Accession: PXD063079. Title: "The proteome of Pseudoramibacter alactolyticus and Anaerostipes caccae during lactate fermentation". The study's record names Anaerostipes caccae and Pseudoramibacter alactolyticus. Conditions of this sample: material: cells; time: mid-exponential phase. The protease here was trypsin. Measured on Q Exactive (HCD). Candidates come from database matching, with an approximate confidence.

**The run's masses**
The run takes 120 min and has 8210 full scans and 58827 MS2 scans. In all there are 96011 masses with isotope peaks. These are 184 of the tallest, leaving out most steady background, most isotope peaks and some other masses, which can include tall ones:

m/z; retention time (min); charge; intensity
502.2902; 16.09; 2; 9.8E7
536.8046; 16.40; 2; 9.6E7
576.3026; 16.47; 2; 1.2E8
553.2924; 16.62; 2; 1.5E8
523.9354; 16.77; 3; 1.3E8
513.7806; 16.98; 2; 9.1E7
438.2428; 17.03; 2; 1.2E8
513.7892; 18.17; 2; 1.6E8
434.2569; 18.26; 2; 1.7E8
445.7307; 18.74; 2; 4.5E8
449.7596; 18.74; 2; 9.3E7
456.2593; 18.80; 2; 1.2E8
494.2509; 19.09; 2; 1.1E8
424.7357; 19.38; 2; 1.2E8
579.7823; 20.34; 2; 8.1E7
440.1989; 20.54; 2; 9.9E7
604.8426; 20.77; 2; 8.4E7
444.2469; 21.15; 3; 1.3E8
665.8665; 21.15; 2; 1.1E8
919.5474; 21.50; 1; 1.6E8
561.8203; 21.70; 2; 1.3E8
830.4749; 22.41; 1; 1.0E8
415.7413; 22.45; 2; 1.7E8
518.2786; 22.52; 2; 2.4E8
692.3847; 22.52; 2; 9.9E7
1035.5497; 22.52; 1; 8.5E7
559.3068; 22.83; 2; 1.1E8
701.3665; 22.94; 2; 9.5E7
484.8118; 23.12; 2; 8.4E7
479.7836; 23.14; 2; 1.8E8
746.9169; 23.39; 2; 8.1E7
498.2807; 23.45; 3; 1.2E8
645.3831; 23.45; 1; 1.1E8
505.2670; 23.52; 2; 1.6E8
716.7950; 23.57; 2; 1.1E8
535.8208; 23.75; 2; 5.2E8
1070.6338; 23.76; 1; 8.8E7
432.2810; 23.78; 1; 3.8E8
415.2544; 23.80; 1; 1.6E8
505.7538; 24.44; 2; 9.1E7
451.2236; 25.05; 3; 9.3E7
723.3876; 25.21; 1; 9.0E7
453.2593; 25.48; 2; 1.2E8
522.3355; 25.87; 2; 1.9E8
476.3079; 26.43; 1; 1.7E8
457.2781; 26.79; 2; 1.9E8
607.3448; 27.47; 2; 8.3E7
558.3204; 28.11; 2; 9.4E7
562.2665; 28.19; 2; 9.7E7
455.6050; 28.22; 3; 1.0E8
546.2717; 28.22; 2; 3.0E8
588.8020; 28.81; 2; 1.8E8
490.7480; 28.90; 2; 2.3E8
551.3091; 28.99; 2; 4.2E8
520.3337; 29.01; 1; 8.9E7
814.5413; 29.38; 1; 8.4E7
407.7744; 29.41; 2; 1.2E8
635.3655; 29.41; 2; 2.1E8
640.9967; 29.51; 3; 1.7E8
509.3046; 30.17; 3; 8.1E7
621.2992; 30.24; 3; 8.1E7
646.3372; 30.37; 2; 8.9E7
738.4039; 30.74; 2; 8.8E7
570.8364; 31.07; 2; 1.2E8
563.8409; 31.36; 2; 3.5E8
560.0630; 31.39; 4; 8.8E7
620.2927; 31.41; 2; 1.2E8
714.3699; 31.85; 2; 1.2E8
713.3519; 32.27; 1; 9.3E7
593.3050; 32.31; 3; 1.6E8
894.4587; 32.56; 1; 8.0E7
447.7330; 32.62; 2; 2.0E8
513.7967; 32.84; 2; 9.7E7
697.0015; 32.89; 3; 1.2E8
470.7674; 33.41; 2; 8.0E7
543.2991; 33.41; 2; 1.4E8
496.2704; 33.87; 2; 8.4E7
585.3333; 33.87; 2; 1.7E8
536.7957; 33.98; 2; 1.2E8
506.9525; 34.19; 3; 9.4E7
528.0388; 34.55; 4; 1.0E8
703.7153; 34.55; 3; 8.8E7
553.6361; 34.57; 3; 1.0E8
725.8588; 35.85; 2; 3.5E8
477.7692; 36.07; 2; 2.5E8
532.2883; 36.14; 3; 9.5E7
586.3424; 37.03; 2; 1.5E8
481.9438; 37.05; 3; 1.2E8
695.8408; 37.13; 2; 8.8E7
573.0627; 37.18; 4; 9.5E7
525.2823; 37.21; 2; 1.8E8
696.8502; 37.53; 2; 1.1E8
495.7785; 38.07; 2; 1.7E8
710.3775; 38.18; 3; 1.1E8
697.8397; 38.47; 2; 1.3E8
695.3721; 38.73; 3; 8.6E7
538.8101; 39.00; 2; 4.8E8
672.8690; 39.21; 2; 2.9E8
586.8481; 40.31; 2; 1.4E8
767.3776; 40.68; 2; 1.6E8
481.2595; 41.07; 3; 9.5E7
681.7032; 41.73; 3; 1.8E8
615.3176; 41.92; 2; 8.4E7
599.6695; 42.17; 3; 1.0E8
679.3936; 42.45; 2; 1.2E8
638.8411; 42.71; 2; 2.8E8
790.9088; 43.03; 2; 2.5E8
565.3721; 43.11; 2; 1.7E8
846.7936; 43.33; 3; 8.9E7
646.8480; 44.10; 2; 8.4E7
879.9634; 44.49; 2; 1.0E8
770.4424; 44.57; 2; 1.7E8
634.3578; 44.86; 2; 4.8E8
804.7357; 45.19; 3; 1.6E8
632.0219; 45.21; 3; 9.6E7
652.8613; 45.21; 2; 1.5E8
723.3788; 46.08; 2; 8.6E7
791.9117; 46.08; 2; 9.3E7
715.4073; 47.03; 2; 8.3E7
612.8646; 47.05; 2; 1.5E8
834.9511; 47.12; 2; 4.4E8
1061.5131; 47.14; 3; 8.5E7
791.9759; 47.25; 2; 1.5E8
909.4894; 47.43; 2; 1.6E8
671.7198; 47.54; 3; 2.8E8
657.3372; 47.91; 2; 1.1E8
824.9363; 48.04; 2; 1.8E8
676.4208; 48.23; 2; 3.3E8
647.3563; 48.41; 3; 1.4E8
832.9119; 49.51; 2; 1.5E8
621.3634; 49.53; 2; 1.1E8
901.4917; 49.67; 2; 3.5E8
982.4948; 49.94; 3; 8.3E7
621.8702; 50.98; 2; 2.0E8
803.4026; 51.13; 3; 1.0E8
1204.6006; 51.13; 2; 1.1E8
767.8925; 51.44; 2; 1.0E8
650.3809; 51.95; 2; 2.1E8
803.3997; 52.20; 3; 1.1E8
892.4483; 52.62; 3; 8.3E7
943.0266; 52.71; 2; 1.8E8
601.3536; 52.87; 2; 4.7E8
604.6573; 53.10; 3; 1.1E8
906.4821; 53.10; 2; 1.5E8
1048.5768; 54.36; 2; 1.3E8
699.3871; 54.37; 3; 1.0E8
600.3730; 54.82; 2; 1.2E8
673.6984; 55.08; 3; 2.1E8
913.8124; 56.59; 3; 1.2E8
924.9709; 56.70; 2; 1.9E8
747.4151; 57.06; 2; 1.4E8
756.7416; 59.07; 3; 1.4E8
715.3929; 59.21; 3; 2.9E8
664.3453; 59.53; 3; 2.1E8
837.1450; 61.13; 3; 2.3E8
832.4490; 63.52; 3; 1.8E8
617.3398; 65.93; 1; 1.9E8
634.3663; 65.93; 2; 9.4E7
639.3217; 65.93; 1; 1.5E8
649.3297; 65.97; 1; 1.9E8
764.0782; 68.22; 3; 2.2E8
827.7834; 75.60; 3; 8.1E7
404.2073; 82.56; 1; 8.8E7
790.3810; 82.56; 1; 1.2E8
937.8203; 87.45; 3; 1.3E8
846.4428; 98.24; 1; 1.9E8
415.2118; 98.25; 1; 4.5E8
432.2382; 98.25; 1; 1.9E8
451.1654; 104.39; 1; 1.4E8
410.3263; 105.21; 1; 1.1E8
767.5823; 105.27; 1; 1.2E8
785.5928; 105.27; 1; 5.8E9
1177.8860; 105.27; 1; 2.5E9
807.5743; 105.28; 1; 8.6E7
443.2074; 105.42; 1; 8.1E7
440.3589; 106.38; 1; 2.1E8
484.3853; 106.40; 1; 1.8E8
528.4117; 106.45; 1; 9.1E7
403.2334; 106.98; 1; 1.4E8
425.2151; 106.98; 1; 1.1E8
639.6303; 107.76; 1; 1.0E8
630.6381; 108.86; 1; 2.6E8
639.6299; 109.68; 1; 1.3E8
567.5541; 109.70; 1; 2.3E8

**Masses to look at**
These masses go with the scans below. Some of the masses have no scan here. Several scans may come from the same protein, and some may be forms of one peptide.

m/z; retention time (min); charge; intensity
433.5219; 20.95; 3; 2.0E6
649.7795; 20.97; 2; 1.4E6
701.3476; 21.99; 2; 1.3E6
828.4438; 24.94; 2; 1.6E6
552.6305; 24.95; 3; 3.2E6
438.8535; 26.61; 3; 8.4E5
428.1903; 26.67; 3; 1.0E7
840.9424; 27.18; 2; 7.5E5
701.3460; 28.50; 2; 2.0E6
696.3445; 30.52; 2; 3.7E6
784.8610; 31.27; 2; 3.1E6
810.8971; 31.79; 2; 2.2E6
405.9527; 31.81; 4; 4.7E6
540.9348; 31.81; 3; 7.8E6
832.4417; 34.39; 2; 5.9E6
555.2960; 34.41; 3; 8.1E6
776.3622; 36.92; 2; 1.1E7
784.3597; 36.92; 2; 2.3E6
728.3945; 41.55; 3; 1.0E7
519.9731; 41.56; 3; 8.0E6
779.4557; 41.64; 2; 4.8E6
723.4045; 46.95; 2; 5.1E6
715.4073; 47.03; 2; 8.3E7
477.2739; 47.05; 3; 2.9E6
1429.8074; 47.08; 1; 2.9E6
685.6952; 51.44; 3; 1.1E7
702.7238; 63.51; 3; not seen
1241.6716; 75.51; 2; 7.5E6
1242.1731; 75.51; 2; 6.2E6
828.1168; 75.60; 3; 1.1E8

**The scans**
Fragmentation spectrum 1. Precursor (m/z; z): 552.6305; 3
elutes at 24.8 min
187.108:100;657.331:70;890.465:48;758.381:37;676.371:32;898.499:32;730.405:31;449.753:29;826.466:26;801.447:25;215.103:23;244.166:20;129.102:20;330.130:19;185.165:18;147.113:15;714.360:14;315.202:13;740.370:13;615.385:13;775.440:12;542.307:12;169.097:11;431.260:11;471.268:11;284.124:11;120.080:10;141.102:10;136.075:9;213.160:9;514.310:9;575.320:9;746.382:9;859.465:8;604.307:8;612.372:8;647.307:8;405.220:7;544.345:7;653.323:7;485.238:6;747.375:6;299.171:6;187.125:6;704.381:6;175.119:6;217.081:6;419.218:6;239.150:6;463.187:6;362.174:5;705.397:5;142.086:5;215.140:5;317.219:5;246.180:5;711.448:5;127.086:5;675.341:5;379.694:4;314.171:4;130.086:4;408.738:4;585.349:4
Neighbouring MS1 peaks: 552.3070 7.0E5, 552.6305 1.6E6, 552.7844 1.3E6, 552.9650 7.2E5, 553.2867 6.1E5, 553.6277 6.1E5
Match: VRTNADTPADALNAVK
Confidence in the match: secure, 99%
Annotated peaks: 120.080 = b2-NH3++ | 129.102 = y1-H2O | 130.086 = y1-NH3 | 147.113 = y1 | 239.150 = b2-NH3 | 246.180 = y2 | 284.124 = PAD internal | 299.171 = ALN internal | 317.219 = y3 | 379.694 = b7++ | 419.218 = b8-H2O++ | 431.260 = y4 | 449.753 = y9++ | 471.268 = b4 | 514.310 = a5 | 542.307 = b5 | 544.345 = y5 | 604.307 = b12-H2O++ | 615.385 = y6 | 657.331 = b6 | 730.405 = y7 | 740.370 = b7-H2O | 746.382 = b15-H2O++ | 758.381 = b7 | 801.447 = y8 | 898.499 = y9

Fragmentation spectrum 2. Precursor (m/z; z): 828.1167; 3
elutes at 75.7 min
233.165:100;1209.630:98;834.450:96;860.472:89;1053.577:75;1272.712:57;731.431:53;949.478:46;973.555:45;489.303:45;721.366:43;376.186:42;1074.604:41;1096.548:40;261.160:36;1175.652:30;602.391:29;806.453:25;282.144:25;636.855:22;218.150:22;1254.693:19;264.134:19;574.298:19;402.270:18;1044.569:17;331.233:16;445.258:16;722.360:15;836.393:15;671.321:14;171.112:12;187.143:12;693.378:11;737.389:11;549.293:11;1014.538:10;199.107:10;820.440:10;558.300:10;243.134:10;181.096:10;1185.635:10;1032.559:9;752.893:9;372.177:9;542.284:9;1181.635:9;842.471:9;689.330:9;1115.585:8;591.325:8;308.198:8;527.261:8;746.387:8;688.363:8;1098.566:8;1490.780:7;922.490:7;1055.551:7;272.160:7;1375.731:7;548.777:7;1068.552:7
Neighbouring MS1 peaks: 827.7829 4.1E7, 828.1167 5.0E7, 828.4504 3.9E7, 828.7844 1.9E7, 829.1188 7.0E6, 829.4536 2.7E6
Match: FLDPPLHEFLPTTLEEISALAK with an M+1 precursor
Confidence in the match: secure, 99%
Annotated peaks: 171.112 = PT-CO internal | 181.096 = PT-H2O internal | 199.107 = PT internal | 218.150 = y2 | 233.165 = a2 | 243.134 = LE internal | 261.160 = b2 | 272.160 = ISA internal | 308.198 = PPL internal | 331.233 = y3 | 372.177 = LEE internal | 376.186 = b3 | 402.270 = y4 | 445.258 = PPLH internal | 489.303 = y5 | 527.261 = LHEF internal | 542.284 = PTTLE internal | 548.777 = b9++ | 574.298 = PPLHE internal | 602.391 = y6 | 636.855 = y12++ | 671.321 = PTTLEE internal | 721.366 = PPLHEF internal | 731.431 = y7 | 820.440 = b7 | 860.472 = y8 | 949.478 = b8 | 973.555 = y9 | 1044.569 = y19-H2O++ | 1053.577 = y19++ | 1068.552 = a9 | 1074.604 = y10 | 1096.548 = b9 | 1175.652 = y11 | 1181.635 = a10 | 1209.630 = b10 | 1254.693 = y12-H2O | 1272.712 = y12 | 1490.780 = b13-H2O

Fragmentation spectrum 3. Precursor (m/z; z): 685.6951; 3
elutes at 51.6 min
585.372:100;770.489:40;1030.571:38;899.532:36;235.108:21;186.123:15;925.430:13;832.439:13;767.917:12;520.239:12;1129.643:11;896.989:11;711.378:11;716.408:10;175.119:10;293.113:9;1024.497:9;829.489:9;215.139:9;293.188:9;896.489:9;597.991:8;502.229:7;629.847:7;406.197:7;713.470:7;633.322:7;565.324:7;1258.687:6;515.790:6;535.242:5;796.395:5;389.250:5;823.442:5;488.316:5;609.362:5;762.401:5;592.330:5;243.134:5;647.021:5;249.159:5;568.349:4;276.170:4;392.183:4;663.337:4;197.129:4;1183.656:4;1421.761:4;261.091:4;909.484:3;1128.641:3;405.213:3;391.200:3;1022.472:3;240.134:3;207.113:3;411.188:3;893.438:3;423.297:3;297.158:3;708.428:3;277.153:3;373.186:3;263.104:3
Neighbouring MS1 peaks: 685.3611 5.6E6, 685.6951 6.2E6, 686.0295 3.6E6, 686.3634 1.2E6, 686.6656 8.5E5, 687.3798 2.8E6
Match: DFKELYEVMEGKPVTIR with an M+1 precursor
Confidence in the match: secure, 99%
Annotated peaks: 175.119 = y1 | 186.123 = y3-H2O++ | 197.129 = PV internal | 215.139 = TI internal | 235.108 = a2 | 243.134 = EL internal | 249.159 = LY-CO internal | 261.091 = ME internal | 263.104 = b2 | 276.170 = FK internal | 277.153 = LY internal | 293.113 = YE internal | 293.188 = y5++ | 373.186 = b3-H2O | 389.250 = y3 | 391.200 = b3 | 392.183 = YEV internal | 405.213 = FKE internal | 406.197 = ELY internal | 488.316 = y4 | 502.229 = b4-H2O | 515.790 = y9++ | 520.239 = b4 | 535.242 = ELYE internal | 565.324 = y10++ | 568.349 = y5-NH3 | 585.372 = y5 | 597.991 = y15+++ | 629.847 = y11++ | 633.322 = b5 | 647.021 = y16+++ | 711.378 = y12++ | 713.470 = y6 | 767.917 = y13++ | 770.489 = y7 | 796.395 = b6 | 823.442 = y14-H2O++ | 832.439 = y14++ | 896.489 = y15++ | 896.989 = y15++ isotope | 899.532 = y8 | 925.430 = b7 | 1024.497 = b8 | 1030.571 = y9 | 1129.643 = y10 | 1258.687 = y11 | 1421.761 = y12

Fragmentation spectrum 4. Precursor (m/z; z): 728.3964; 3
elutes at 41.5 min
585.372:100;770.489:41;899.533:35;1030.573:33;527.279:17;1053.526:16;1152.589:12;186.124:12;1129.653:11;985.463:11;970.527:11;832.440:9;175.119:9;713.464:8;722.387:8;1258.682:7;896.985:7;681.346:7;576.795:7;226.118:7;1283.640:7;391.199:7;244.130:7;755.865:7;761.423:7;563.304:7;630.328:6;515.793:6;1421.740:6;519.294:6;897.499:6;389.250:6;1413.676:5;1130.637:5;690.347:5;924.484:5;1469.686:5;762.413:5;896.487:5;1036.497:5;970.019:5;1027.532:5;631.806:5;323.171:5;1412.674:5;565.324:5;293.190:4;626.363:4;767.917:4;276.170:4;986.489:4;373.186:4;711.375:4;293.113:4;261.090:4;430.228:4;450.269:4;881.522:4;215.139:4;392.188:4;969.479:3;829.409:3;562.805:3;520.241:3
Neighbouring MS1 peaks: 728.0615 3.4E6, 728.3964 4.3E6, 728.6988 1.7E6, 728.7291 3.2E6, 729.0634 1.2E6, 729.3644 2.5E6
Match: KDFKELYEVMEGKPVTIR with an M+1 precursor
Confidence in the match: secure, 99%
Annotated peaks: 175.119 = y1 | 186.124 = y3-H2O++ | 215.139 = TI internal | 226.118 = b2-H2O | 244.130 = b2 | 261.090 = ME internal | 276.170 = FK internal | 293.113 = YE internal | 293.190 = y5++ | 373.186 = b3-H2O | 389.250 = y3 | 391.199 = b3 | 450.269 = y8++ | 515.793 = y9++ | 519.294 = b4 | 520.241 = DFKE internal | 565.324 = y10++ | 576.795 = b9++ | 585.372 = y5 | 630.328 = b5-H2O | 711.375 = y12++ | 713.464 = y6 | 722.387 = prec-NH3+++ | 761.423 = b6 | 767.917 = y13++ | 770.489 = y7 | 832.440 = y14++ | 881.522 = y8-H2O | 896.487 = y15++ | 896.985 = y15++ isotope | 899.533 = y8 | 924.484 = b7 | 970.019 = y16++ | 970.527 = y16++ isotope | 1027.532 = y17++ | 1030.573 = y9 | 1036.497 = b8-NH3 | 1053.526 = b8 | 1129.653 = y10 | 1152.589 = b9 | 1258.682 = y11 | 1283.640 = b10 | 1412.674 = b11 | 1413.676 = b11 isotope | 1421.740 = y12 | 1469.686 = b12

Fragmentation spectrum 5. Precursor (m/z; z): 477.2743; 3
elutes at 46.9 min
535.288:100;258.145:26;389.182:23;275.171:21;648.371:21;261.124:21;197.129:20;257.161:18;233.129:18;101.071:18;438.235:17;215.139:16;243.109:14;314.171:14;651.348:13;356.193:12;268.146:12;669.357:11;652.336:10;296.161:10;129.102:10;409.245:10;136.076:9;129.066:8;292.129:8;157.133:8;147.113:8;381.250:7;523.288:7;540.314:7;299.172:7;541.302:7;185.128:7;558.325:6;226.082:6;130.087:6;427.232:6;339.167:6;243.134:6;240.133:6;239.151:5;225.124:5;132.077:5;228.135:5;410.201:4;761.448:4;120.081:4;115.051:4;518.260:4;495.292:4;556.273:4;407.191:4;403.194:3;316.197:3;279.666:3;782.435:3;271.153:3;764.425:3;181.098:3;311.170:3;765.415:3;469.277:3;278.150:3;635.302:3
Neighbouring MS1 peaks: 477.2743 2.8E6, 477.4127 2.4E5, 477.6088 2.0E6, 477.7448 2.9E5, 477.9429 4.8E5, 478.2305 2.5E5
Match: EIALNQLIPYQK
Confidence in the match: secure, 99%
Annotated peaks: 101.071 = Imm-Q | 129.102 = y1-H2O | 130.087 = y1-NH3 | 136.076 = Imm-Y | 147.113 = y1 | 157.133 = IA-CO internal | 185.128 = IA internal | 215.139 = a2 | 225.124 = b2-H2O | 228.135 = LN internal | 233.129 = PY-CO internal | 243.109 = NQ internal | 243.134 = b2 | 257.161 = y2-H2O | 258.145 = y2-NH3 | 261.124 = PY internal | 268.146 = y4++ | 275.171 = y2 | 292.129 = YQ internal | 296.161 = b3-H2O | 299.172 = ALN internal | 314.171 = b3 | 356.193 = LNQ internal | 389.182 = PYQ internal | 409.245 = b4-H2O | 427.232 = ALNQ internal | 438.235 = y3 | 469.277 = LNQL internal | 518.260 = y4-NH3 | 523.288 = b5-H2O | 535.288 = y4 | 541.302 = b5 | 648.371 = y5 | 651.348 = b6-H2O | 652.336 = b6-NH3 | 669.357 = b6 | 764.425 = b7-H2O | 765.415 = b7-NH3 | 782.435 = b7

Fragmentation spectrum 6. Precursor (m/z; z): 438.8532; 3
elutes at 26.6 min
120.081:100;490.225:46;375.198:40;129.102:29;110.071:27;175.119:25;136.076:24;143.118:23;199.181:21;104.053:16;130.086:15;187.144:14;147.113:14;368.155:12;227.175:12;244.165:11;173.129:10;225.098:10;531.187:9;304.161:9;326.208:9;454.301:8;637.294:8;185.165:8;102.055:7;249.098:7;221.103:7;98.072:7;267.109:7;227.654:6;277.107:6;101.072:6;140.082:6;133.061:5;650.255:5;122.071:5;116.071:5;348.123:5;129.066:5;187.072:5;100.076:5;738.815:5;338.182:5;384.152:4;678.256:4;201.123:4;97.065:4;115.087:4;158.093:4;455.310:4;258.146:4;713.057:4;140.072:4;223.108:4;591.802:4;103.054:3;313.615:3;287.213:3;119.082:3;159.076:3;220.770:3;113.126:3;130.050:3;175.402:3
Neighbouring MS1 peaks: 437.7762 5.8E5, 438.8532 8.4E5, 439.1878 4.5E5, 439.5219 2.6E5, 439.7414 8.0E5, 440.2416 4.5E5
Match: TEH[Oxidation]M[Oxidation]FFDAER
Confidence in the match: favoured, 70%
Alternative assignments: other [outside chance, 30%]
Annotated peaks: 102.055 = Imm-E | 104.053 = Imm-M | 110.071 = Imm-H | 120.081 = Imm-F | 158.093 = y1-NH3 | 159.076 = DA-CO internal | 175.119 = y1 | 187.072 = DA internal | 304.161 = y2 | 375.198 = y3 | 384.152 = b3 | 490.225 = y4 | 531.187 = b4 | 637.294 = y5 | 650.255 = a5 | 678.256 = b5

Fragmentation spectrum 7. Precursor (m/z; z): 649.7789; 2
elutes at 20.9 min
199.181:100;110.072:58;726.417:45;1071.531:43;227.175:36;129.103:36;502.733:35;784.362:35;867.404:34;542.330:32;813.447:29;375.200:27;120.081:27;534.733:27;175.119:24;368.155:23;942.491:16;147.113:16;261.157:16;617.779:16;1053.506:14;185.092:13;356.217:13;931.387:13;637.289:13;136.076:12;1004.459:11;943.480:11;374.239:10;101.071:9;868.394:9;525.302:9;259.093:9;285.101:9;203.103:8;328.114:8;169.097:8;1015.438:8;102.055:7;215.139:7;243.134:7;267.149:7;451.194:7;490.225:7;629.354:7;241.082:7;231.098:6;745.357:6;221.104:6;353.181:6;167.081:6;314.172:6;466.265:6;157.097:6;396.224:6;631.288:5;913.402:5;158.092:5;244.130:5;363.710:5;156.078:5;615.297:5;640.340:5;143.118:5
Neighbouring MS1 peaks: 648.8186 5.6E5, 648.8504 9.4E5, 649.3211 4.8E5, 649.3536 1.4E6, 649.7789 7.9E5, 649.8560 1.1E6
Match: TEHM[Oxidation]FFDAER
Confidence in the match: secure, 99%
Annotated peaks: 102.055 = Imm-E | 110.072 = Imm-H | 120.081 = Imm-F | 158.092 = y1-NH3 | 175.119 = y1 | 203.103 = a2 | 231.098 = b2 | 368.155 = b3 | 375.200 = y3 | 451.194 = b4-CH4SO | 490.225 = y4 | 502.733 = y8-CH4SO++ | 534.733 = y8++ | 617.779 = prec-CH4SO++ | 637.289 = y5 | 784.362 = y6 | 867.404 = y7-CH4SO | 931.387 = y7 | 1004.459 = y8-CH4SO

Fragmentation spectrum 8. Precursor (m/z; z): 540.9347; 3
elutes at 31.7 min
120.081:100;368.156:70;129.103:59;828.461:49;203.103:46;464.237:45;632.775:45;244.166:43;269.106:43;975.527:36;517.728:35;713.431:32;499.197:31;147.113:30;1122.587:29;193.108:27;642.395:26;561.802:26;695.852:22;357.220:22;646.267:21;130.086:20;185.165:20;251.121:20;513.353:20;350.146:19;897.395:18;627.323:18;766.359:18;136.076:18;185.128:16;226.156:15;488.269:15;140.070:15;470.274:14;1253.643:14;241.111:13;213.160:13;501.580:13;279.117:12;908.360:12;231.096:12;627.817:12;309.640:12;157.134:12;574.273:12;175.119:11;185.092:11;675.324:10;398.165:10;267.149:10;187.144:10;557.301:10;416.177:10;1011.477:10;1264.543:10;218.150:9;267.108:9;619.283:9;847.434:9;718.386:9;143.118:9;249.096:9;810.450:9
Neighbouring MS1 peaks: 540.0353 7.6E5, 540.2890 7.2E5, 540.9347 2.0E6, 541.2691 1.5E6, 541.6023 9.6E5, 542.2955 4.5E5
Compared with scan 7, this peptide measures about 322.24 Da heavier. Recurring here: that scan's b2 and b3. Moved by the same mass, divided by the ion's charge: scan 7's y7 to 1253.643 (y10 here), y8++ to 695.852 (y11++ here).
Match: TEHMFFDAERIPK
Confidence in the match: secure, 99%
Annotated peaks: 120.081 = Imm-F | 129.103 = y1-H2O | 130.086 = y1-NH3 | 147.113 = y1 | 203.103 = a2 | 226.156 = y2-H2O | 231.096 = b2 | 241.111 = HM-CO internal | 244.166 = y2 | 249.096 = EH-H2O internal | 251.121 = MF-CO internal | 267.108 = EH internal | 269.106 = HM internal | 279.117 = MF internal | 350.146 = b3-H2O | 357.220 = y6++ | 368.156 = b3 | 416.177 = HMF internal | 464.237 = y11+++ | 470.274 = AERI internal | 488.269 = y8++ | 499.197 = b4 | 513.353 = y4 | 561.802 = y9++ | 627.323 = y10++ | 632.775 = b10++ | 642.395 = y5 | 646.267 = b5 | 695.852 = y11++ | 713.431 = y6 | 810.450 = y7-H2O | 828.461 = y7 | 908.360 = b7 | 975.527 = y8 | 1122.587 = y9 | 1253.643 = y10 | 1264.543 = b10

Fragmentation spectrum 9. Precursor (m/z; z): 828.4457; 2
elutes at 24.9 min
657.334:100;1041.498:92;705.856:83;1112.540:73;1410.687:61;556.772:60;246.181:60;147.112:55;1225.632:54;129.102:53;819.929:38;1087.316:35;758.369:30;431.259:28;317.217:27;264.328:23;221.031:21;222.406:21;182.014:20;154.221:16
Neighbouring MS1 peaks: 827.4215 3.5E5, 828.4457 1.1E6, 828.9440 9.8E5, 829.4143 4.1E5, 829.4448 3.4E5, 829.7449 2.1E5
Same neutral mass as scan 1, in a different charge state and at about the same time. Recurring here: scan 1's b6, b7, y1, y2, y3 and y4.
Match: VRTNADTPADALNAVK
Confidence in the match: probable, 90%
Annotated peaks: 129.102 = y1-H2O | 147.112 = y1 | 246.181 = y2 | 317.217 = y3 | 431.259 = y4 | 556.772 = b11++ | 657.334 = b6 | 705.856 = b14++ | 758.369 = b7 | 819.929 = prec-NH3++ | 1041.498 = b10 | 1112.540 = b11 | 1225.632 = b12 | 1410.687 = b14

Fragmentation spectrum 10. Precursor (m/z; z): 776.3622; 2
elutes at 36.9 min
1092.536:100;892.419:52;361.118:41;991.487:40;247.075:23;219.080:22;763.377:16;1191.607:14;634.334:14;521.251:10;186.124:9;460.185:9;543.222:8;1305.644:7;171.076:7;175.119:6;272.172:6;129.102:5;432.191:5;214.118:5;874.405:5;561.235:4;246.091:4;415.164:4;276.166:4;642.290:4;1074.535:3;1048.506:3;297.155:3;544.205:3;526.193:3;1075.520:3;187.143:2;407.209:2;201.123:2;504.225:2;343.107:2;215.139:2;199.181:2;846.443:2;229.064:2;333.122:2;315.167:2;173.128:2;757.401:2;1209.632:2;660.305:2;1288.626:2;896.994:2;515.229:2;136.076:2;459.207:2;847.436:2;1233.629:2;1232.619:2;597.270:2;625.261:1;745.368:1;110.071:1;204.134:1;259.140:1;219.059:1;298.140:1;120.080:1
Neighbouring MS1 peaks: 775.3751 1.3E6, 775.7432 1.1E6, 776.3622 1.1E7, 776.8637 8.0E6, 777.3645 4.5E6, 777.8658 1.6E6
Match: DMNVTVEEINMTR
Confidence in the match: secure, 99%
Annotated peaks: 173.128 = VT-CO internal | 175.119 = y1 | 186.124 = NV-CO internal | 201.123 = VT internal | 214.118 = NV internal | 219.080 = a2 | 229.064 = b2-H2O | 246.091 = MN internal | 247.075 = b2 | 259.140 = y2-NH3 | 276.166 = y2 | 297.155 = NVT-H2O internal | 315.167 = NVT internal | 333.122 = a3 | 343.107 = b3-H2O | 361.118 = b3 | 407.209 = y3 | 432.191 = a4 | 459.207 = TVEE internal | 460.185 = b4 | 504.225 = y4-NH3 | 521.251 = y4 | 543.222 = b5-H2O | 544.205 = b5-NH3 | 561.235 = b5 | 634.334 = y5 | 642.290 = b6-H2O | 660.305 = b6 | 745.368 = y6-H2O | 763.377 = y6 | 874.405 = y7-H2O | 892.419 = y7 | 991.487 = y8 | 1074.535 = y9-H2O | 1092.536 = y9 | 1191.607 = y10 | 1288.626 = y11-NH3 | 1305.644 = y11

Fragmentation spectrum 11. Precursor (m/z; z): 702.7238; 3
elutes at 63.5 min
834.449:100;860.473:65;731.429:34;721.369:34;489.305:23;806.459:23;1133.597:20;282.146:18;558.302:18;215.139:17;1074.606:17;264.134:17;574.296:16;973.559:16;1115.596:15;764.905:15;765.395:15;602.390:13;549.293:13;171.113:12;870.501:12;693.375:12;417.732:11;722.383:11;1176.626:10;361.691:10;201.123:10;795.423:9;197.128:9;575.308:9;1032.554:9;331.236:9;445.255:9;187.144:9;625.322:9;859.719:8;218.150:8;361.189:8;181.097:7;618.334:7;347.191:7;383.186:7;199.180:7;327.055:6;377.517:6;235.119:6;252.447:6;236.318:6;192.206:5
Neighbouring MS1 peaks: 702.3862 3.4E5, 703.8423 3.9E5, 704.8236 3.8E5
Match: PPLHEFLPTTLEEISALAK
Confidence in the match: secure, 99%
Annotated peaks: 187.144 = TL-CO internal | 197.128 = TL-H2O internal | 201.123 = y2-NH3 | 215.139 = TL internal | 218.150 = y2 | 331.236 = y3 | 361.189 = b6++ | 417.732 = b7++ | 445.255 = b4 | 489.305 = y5 | 558.302 = b10-H2O++ | 574.296 = b5 | 602.390 = y6 | 693.375 = a6 | 721.369 = b6 | 731.429 = y7 | 806.459 = a7 | 834.449 = b7 | 860.473 = y8 | 973.559 = y9 | 1032.554 = b9 | 1074.606 = y10 | 1115.596 = b10-H2O | 1133.597 = b10

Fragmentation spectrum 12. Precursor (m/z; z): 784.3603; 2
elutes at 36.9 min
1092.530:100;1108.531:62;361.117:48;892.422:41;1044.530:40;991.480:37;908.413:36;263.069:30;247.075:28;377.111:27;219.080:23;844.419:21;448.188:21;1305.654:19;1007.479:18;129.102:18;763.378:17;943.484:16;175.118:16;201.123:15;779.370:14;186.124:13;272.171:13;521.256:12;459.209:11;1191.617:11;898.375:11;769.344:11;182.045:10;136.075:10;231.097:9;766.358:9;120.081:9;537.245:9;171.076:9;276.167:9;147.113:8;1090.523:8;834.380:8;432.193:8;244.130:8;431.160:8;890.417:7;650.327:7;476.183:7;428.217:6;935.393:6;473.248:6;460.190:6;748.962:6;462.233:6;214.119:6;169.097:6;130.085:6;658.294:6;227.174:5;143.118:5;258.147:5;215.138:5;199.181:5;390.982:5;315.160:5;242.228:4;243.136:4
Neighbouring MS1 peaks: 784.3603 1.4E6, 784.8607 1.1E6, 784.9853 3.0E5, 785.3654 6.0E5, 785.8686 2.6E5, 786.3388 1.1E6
Relative to scan 10, the neutral mass is about 16.00 Da heavier. Recurring here: scan 10's b2, b3, b4, y1 and y2. Shifted by that mass: that scan's y4 to 537.245, y5 to 650.327, y6 to 779.370, y7 to 908.413, y8 to 1007.479.
Match: DMNVTVEEINM[Oxidation]TR
Confidence in the match: probable, 90%
Alternative assignments: DM[Oxidation]NVTVEEINMTR [outside chance, 10%]
Same sequence; the site is what is uncertain.
Annotated peaks (first sequence): 175.118 = y1 | 219.080 = a2 | 247.075 = b2 | 276.167 = y2 | 361.117 = b3 | 432.193 = a4 | 459.209 = TVEE internal | 460.190 = b4 | 473.248 = y4-CH4SO | 537.245 = y4 | 650.327 = y5 | 779.370 = y6 | 844.419 = y7-CH4SO | 908.413 = y7 | 943.484 = y8-CH4SO | 1007.479 = y8 | 1044.530 = y9-CH4SO | 1090.523 = y9-H2O | 1108.531 = y9

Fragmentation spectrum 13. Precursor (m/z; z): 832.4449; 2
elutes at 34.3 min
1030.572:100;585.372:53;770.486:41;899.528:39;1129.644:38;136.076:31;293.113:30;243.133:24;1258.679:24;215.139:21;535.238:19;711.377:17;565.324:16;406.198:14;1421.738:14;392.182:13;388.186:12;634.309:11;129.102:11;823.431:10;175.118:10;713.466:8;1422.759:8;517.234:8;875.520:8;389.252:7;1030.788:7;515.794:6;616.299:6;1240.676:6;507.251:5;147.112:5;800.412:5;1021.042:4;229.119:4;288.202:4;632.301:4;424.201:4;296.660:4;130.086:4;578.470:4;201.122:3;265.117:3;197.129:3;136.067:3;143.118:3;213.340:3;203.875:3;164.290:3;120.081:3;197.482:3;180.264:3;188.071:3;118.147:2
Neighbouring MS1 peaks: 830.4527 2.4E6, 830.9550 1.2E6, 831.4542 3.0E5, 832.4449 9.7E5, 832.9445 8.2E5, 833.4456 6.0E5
Match: ELYEVMEGKPVTIR
Confidence in the match: secure, 99%
Annotated peaks: 136.076 = Imm-Y | 175.118 = y1 | 197.129 = PV internal | 201.122 = VT internal | 215.139 = a2 | 229.119 = EV internal | 243.133 = b2 | 265.117 = YE-CO internal | 288.202 = y2 | 293.113 = YE internal | 388.186 = b3-H2O | 389.252 = y3 | 392.182 = YEV internal | 406.198 = b3 | 515.794 = y9++ | 517.234 = b4-H2O | 535.238 = b4 | 565.324 = y10++ | 585.372 = y5 | 616.299 = b5-H2O | 634.309 = b5 | 711.377 = y12++ | 713.466 = y6 | 770.486 = y7 | 823.431 = prec-H2O++ | 899.528 = y8 | 1030.572 = y9 | 1129.644 = y10 | 1240.676 = y11-H2O | 1258.679 = y11 | 1421.738 = y12

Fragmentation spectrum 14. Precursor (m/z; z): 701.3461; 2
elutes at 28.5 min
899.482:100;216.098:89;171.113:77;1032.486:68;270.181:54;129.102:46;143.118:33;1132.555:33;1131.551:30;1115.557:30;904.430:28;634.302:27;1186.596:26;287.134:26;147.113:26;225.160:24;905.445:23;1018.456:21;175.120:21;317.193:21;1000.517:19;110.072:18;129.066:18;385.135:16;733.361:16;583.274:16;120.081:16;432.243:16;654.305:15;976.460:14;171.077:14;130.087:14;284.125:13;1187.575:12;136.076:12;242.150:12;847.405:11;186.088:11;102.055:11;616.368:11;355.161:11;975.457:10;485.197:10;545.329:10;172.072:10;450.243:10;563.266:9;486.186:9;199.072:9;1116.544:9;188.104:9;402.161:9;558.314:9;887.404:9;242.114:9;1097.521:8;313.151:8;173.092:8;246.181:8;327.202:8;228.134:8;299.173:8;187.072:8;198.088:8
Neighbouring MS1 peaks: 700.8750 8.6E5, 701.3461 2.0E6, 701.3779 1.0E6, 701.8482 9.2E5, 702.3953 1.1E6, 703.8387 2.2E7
Match: TNADTPADALN[Deamidated]AVK
Confidence in the match: probable, 95%
Annotated peaks: 129.102 = y1-H2O | 130.087 = y1-NH3 | 147.113 = y1 | 188.104 = a2 | 198.088 = b2-H2O | 199.072 = b2-NH3 | 216.098 = b2 | 246.181 = y2 | 284.125 = PAD internal | 287.134 = b3 | 355.161 = PADA internal | 385.135 = b4-NH3 | 402.161 = b4 | 432.243 = y4 | 450.243 = y9++ | 485.197 = b5-H2O | 486.186 = b5-NH3 | 545.329 = y5 | 583.274 = PADALN[Deamidated] internal | 616.368 = y6 | 899.482 = y9 | 1115.557 = y11 | 1186.596 = y12

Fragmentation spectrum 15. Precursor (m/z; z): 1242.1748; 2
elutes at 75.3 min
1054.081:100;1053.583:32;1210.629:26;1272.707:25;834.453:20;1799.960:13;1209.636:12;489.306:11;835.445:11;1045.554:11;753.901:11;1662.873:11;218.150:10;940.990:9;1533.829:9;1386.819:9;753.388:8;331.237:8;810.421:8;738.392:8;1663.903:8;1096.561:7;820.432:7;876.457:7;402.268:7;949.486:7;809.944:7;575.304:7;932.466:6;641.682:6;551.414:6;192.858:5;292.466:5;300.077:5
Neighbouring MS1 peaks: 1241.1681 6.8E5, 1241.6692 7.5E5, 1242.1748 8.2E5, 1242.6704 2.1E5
Match: FLDPPLHEFLPTTLEEISALAK with an M+2 precursor
Confidence in the match: probable, 90%
Annotated peaks: 218.150 = y2 | 331.237 = y3 | 402.268 = y4 | 489.306 = y5 | 820.432 = b7 | 949.486 = b8 | 1053.583 = y19++ | 1054.081 = y19++ isotope | 1096.561 = b9 | 1209.636 = b10 | 1210.629 = b10 isotope | 1272.707 = y12

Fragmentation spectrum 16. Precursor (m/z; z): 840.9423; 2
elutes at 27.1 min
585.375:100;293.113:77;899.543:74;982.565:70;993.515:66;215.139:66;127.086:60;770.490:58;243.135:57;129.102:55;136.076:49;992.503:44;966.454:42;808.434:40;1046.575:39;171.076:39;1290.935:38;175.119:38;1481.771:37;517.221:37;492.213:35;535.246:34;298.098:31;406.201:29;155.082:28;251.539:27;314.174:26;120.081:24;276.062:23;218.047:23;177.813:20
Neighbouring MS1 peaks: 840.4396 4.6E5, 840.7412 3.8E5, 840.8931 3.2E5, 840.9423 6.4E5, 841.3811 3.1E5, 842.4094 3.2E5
Match: ELYEVM[Oxidation]EGKPVTIR with an M+1 precursor
Confidence in the match: secure, 99%
Annotated peaks: 136.076 = Imm-Y | 175.119 = y1 | 215.139 = a2 | 243.135 = b2 | 293.113 = YE internal | 406.201 = b3 | 517.221 = b4-H2O | 535.246 = b4 | 585.375 = y5 | 770.490 = y7 | 899.543 = y8 | 1046.575 = y9

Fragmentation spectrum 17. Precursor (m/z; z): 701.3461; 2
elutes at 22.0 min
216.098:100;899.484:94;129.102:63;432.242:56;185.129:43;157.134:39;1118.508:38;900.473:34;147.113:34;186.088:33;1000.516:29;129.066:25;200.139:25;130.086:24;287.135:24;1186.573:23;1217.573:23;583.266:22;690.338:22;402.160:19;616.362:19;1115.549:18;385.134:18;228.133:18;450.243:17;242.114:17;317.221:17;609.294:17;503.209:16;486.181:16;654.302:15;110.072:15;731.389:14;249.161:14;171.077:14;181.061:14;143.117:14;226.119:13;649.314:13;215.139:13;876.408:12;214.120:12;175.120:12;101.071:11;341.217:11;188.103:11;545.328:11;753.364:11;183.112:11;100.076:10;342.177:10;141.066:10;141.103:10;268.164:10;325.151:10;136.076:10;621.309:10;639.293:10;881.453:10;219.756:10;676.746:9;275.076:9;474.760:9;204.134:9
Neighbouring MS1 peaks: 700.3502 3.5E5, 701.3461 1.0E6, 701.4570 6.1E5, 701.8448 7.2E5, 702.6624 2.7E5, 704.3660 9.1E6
The same precursor as scan 14, but 7 min earlier. The peaks in common include scan 14's y1, y4, y5, y6, y9, y9++, y11 and y12.
Match: TNADTPADALN[Deamidated]AVK
Confidence in the match: secure, 98%
Annotated peaks: 129.102 = y1-H2O | 130.086 = y1-NH3 | 147.113 = y1 | 157.134 = AL-CO internal | 185.129 = AL internal | 186.088 = NA internal | 188.103 = a2 | 216.098 = b2 | 287.135 = b3 | 317.221 = y3 | 385.134 = b4-NH3 | 402.160 = b4 | 432.242 = y4 | 450.243 = y9++ | 486.181 = b5-NH3 | 503.209 = b5 | 545.328 = y5 | 583.266 = PADALN[Deamidated] internal | 616.362 = y6 | 731.389 = y7 | 899.484 = y9 | 1000.516 = y10 | 1115.549 = y11 | 1186.573 = y12

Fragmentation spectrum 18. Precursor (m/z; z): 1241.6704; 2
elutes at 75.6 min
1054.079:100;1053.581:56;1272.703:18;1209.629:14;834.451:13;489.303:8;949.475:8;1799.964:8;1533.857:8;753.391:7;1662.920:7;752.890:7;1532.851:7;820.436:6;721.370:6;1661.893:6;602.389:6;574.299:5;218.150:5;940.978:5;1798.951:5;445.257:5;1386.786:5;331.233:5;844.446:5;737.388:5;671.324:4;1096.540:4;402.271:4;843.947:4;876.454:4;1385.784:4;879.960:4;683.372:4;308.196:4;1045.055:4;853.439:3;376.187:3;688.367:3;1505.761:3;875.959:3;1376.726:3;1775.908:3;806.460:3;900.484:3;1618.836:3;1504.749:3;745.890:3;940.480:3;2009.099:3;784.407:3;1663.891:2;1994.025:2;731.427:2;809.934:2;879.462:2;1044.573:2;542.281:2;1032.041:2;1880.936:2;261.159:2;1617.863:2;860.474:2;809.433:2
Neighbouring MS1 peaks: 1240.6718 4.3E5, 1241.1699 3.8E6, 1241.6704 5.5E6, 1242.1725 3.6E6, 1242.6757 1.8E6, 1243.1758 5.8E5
Match: FLDPPLHEFLPTTLEEISALAK with an M+1 precursor
Confidence in the match: secure, 99%
Annotated peaks: 218.150 = y2 | 261.159 = b2 | 308.196 = PPL internal | 331.233 = y3 | 376.187 = b3 | 402.271 = y4 | 445.257 = PPLH internal | 489.303 = y5 | 542.281 = PTTLE internal | 574.299 = PPLHE internal | 602.389 = y6 | 671.324 = PTTLEE internal | 683.372 = b6 | 721.370 = PPLHEF internal | 731.427 = y7 | 745.890 = b13-H2O++ | 820.436 = b7 | 860.474 = y8 | 875.959 = b15++ | 876.454 = b15++ isotope | 940.480 = b16++ | 940.978 = b16++ isotope | 949.475 = b8 | 1044.573 = y19-H2O++ | 1045.055 = y19-NH3++ | 1053.581 = y19++ | 1054.079 = y19++ isotope | 1096.540 = b9 | 1209.629 = b10 | 1272.703 = y12 | 1385.784 = y13 | 1386.786 = y13 isotope | 1532.851 = y14 | 1533.857 = y14 isotope | 1661.893 = y15 | 1798.951 = y16 | 1799.964 = y16 isotope | 2009.099 = y18

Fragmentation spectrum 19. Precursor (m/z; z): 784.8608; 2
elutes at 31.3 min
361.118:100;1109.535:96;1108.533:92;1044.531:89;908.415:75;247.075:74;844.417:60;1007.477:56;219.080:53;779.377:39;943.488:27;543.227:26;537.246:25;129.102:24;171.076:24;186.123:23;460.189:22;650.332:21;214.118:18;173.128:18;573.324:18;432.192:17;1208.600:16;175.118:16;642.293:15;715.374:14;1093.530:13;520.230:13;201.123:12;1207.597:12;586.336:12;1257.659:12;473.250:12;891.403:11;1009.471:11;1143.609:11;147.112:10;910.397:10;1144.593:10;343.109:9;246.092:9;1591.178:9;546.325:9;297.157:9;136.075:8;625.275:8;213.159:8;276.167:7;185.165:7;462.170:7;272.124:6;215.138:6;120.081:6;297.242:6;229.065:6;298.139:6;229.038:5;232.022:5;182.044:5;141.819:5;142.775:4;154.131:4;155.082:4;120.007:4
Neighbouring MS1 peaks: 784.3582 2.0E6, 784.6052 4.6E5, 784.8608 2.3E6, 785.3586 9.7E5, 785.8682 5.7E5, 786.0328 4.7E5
Match: DMNVTVEEINM[Oxidation]TR with an M+1 precursor
Confidence in the match: secure, 99%
Annotated peaks: 173.128 = VT-CO internal | 175.118 = y1 | 186.123 = NV-CO internal | 201.123 = VT internal | 214.118 = NV internal | 219.080 = a2 | 229.065 = b2-H2O | 246.092 = MN internal | 247.075 = b2 | 276.167 = y2 | 343.109 = b3-H2O | 361.118 = b3 | 432.192 = a4 | 460.189 = b4 | 473.250 = y4-CH4SO | 537.246 = y4 | 543.227 = b5-H2O | 586.336 = y5-CH4SO | 642.293 = b6-H2O | 650.332 = y5 | 715.374 = y6-CH4SO | 779.377 = y6 | 844.417 = y7-CH4SO | 891.403 = y7-NH3 | 908.415 = y7 | 943.488 = y8-CH4SO | 1007.477 = y8 | 1044.531 = y9-CH4SO | 1108.533 = y9 | 1109.535 = y9 isotope | 1143.609 = y10-CH4SO | 1207.597 = y10 | 1208.600 = y10 isotope

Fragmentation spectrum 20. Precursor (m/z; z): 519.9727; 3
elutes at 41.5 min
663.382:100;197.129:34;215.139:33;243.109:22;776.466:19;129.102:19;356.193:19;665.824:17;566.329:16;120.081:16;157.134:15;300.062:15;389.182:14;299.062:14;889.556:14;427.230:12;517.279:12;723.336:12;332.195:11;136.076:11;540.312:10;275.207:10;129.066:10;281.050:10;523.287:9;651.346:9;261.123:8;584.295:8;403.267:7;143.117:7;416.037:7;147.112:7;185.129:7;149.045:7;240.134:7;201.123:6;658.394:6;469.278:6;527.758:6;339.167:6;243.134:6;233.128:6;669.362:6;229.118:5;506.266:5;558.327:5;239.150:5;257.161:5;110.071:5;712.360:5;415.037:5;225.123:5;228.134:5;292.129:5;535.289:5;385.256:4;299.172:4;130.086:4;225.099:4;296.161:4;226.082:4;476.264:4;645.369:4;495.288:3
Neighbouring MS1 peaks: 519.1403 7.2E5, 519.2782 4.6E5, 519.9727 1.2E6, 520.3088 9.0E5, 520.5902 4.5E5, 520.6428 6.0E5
Relative to scan 5, this peptide measures about 128.10 Da heavier. Recurring here: that scan's b2, b6 and y1. Shifted by that mass, divided by the ion's charge: scan 5's y2 to 403.267 (y3 here), y3 to 566.329 (y4 here), y4 to 663.382 (y5 here), y4++ to 332.195 (y5++ here), y5 to 776.466 (y6 here).
Match: EIALNQLIPYQKK
Confidence in the match: secure, 99%
Annotated peaks: 129.102 = y1-H2O | 130.086 = y1-NH3 | 136.076 = Imm-Y | 147.112 = y1 | 157.134 = IA-CO internal | 185.129 = IA internal | 215.139 = a2 | 225.123 = b2-H2O | 228.134 = LN internal | 233.128 = PY-CO internal | 243.109 = NQ internal | 243.134 = b2 | 257.161 = QK internal | 261.123 = PY internal | 275.207 = y2 | 292.129 = YQ internal | 296.161 = b3-H2O | 299.172 = ALN internal | 332.195 = y5++ | 356.193 = LNQ internal | 385.256 = y3-H2O | 389.182 = PYQ internal | 403.267 = y3 | 427.230 = ALNQ internal | 469.278 = LNQL internal | 517.279 = PYQK internal | 523.287 = b5-H2O | 566.329 = y4 | 651.346 = b6-H2O | 658.394 = y11++ | 663.382 = y5 | 669.362 = b6 | 776.466 = y6 | 889.556 = y7

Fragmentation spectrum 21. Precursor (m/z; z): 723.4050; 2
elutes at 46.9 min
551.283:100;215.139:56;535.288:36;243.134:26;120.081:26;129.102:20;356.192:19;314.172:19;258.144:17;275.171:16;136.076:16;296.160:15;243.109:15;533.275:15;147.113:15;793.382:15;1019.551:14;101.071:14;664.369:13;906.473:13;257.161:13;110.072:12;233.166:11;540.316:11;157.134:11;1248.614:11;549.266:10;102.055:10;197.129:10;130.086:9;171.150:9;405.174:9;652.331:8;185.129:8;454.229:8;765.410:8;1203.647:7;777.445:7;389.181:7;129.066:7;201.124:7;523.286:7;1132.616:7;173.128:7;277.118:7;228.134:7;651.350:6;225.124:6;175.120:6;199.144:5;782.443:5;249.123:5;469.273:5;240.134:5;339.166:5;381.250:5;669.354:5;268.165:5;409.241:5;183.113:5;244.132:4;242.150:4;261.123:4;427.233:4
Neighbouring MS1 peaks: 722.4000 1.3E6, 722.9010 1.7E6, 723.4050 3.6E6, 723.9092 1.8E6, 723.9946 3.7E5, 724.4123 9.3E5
Compared with scan 5, this peptide measures about 15.99 Da heavier. The peaks in common include that scan's b2, b3, b6, b7, y1 and y2. Moved by the same mass: that scan's y4 to 551.283, y5 to 664.369.
Match: EIALNQLIP[Oxidation]YQK
Confidence in the match: uncertain, 55%
Alternative assignments: other [uncertain, 45%]
Annotated peaks: 101.071 = Imm-Q | 102.055 = a1 | 129.102 = y1-H2O | 130.086 = y1-NH3 | 136.076 = Imm-Y | 147.113 = y1 | 157.134 = IA-CO internal | 185.129 = IA internal | 215.139 = a2 | 225.124 = b2-H2O | 228.134 = LN internal | 242.150 = QL internal | 243.109 = NQ internal | 243.134 = b2 | 249.123 = P[Oxidation]Y-CO internal | 257.161 = y2-H2O | 258.144 = y2-NH3 | 275.171 = y2 | 277.118 = P[Oxidation]Y internal | 296.160 = b3-H2O | 314.172 = b3 | 356.192 = LNQ internal | 405.174 = P[Oxidation]YQ internal | 409.241 = b4-H2O | 469.273 = LNQL internal | 523.286 = b5-H2O | 533.275 = y4-H2O | 551.283 = y4 | 651.350 = b6-H2O | 652.331 = b6-NH3 | 664.369 = y5 | 669.354 = b6 | 765.410 = b7-NH3 | 777.445 = y6 | 782.443 = b7 | 1019.551 = y8 | 1132.616 = y9

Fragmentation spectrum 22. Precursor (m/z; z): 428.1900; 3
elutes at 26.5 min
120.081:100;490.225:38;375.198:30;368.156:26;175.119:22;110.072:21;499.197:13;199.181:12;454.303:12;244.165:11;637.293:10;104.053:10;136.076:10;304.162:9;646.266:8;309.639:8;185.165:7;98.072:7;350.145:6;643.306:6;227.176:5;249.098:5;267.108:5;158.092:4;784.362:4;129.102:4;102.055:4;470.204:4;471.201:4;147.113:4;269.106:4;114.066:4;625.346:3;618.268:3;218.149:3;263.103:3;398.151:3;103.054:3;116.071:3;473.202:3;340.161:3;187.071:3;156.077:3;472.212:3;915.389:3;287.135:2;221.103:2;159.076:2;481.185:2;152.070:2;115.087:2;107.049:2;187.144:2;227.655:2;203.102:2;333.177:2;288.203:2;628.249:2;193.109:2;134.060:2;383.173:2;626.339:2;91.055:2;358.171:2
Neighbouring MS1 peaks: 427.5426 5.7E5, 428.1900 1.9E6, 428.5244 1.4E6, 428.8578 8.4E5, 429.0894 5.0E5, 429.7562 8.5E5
Compared with scan 7, this peptide measures about 16.00 Da lighter. Recurring here: that scan's b3, y1, y3, y4, y5 and y6.
Match: TEHMFFDAER
Confidence in the match: secure, 99%
Annotated peaks: 102.055 = Imm-E | 104.053 = Imm-M | 110.072 = Imm-H | 120.081 = Imm-F | 158.092 = y1-NH3 | 159.076 = DA-CO internal | 175.119 = y1 | 187.071 = DA internal | 203.102 = a2 | 249.098 = EH-H2O internal | 263.103 = FD internal | 267.108 = EH internal | 269.106 = HM internal | 287.135 = y2-NH3 | 304.162 = y2 | 340.161 = a3 | 350.145 = b3-H2O | 358.171 = y3-NH3 | 368.156 = b3 | 375.198 = y3 | 398.151 = EHM internal | 471.201 = a4 | 472.212 = y4-H2O | 473.202 = y4-NH3 | 481.185 = b4-H2O | 490.225 = y4 | 499.197 = b4 | 618.268 = a5 | 628.249 = b5-H2O | 637.293 = y5 | 646.266 = b5 | 784.362 = y6

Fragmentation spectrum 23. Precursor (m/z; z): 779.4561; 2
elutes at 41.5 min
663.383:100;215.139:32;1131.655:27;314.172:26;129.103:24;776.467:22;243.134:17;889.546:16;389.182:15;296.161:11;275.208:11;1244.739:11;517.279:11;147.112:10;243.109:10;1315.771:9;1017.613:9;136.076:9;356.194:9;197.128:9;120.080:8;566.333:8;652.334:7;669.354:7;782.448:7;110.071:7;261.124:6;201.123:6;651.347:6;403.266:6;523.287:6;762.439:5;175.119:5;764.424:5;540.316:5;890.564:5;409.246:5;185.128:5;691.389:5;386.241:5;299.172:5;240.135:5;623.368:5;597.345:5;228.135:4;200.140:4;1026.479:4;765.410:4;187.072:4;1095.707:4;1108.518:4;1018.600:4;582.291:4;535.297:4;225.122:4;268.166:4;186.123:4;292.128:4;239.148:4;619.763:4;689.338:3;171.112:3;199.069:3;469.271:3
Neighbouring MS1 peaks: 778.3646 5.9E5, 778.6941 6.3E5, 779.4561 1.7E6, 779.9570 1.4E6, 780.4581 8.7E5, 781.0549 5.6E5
The same neutral mass as scan 20, in a different charge state and at about the same time. Recurring here: scan 20's b6, y1, y2, y3, y4, y5, y6 and y7.
Match: EIALNQLIPYQKK
Confidence in the match: secure, 99%
Annotated peaks: 129.103 = y1-H2O | 136.076 = Imm-Y | 147.112 = y1 | 185.128 = IA internal | 200.140 = LN-CO internal | 215.139 = a2 | 225.122 = b2-H2O | 228.135 = LN internal | 243.109 = NQ internal | 243.134 = b2 | 261.124 = PY internal | 275.208 = y2 | 292.128 = YQ internal | 296.161 = b3-H2O | 299.172 = ALN internal | 314.172 = b3 | 356.194 = LNQ internal | 386.241 = y3-NH3 | 389.182 = PYQ internal | 403.266 = y3 | 409.246 = b4-H2O | 517.279 = PYQK internal | 523.287 = b5-H2O | 566.333 = y4 | 651.347 = b6-H2O | 652.334 = b6-NH3 | 663.383 = y5 | 669.354 = b6 | 764.424 = b7-H2O | 765.410 = b7-NH3 | 776.467 = y6 | 782.448 = b7 | 889.546 = y7 | 1017.613 = y8 | 1131.655 = y9 | 1244.739 = y10 | 1315.771 = y11

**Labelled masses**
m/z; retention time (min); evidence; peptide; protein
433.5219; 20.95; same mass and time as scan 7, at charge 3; TEHM[Oxidation]FFDAER; ppdK
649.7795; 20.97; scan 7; TEHM[Oxidation]FFDAER; ppdK
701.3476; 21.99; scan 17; TNADTPADALN[Deamidated]AVK; ppdK
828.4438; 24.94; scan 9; VRTNADTPADALNAVK; ppdK
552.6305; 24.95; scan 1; VRTNADTPADALNAVK; ppdK
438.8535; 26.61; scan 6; TEH[Oxidation]M[Oxidation]FFDAER (uncertain); ppdK, if the peptide is right
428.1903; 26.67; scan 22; TEHMFFDAER; ppdK
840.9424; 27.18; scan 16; ELYEVM[Oxidation]EGKPVTIR with an M+1 precursor; ppdK
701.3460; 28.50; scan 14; TNADTPADALN[Deamidated]AVK; ppdK
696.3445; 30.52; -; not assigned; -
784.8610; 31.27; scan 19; DMNVTVEEINM[Oxidation]TR with an M+1 precursor; ppdK
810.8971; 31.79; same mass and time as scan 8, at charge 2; TEHMFFDAERIPK; ppdK
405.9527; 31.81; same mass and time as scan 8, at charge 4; TEHMFFDAERIPK; ppdK
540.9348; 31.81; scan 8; TEHMFFDAERIPK; ppdK
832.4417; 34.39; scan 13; ELYEVMEGKPVTIR; ppdK
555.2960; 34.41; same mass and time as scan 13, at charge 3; ELYEVMEGKPVTIR; ppdK
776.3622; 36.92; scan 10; DMNVTVEEINMTR; ppdK
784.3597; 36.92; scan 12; DMNVTVEEINM[Oxidation]TR (site uncertain); ppdK
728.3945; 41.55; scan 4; KDFKELYEVMEGKPVTIR with an M+1 precursor; ppdK
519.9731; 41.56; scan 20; EIALNQLIPYQKK; ppdK
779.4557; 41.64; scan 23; EIALNQLIPYQKK; ppdK
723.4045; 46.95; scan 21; EIALNQLIP[Oxidation]YQK (uncertain); ppdK, if the peptide is right
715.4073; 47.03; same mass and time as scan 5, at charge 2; EIALNQLIPYQK; ppdK
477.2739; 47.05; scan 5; EIALNQLIPYQK; ppdK
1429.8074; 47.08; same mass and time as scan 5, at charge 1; EIALNQLIPYQK; ppdK
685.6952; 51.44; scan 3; DFKELYEVMEGKPVTIR with an M+1 precursor; ppdK
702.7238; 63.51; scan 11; PPLHEFLPTTLEEISALAK; ppdK
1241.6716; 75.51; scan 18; FLDPPLHEFLPTTLEEISALAK with an M+1 precursor; ppdK
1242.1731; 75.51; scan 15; FLDPPLHEFLPTTLEEISALAK with an M+2 precursor; ppdK
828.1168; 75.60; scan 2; FLDPPLHEFLPTTLEEISALAK with an M+1 precursor; ppdK

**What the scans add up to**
- Scans 1, 2, 3, 4, 5, 7, 8, 9, 10, 11, 12, 13, 14, 15, 16, 17, 18, 19, 20, 22 and 23: 12 peptides of Pyruvate, phosphate dikinase (ppdK, B0MAG9, Anaerostipes caccae). These scans cover residues 536-551, 562-574 and 588-652 of its 874 residues. Scans 6 and 21 may belong here too.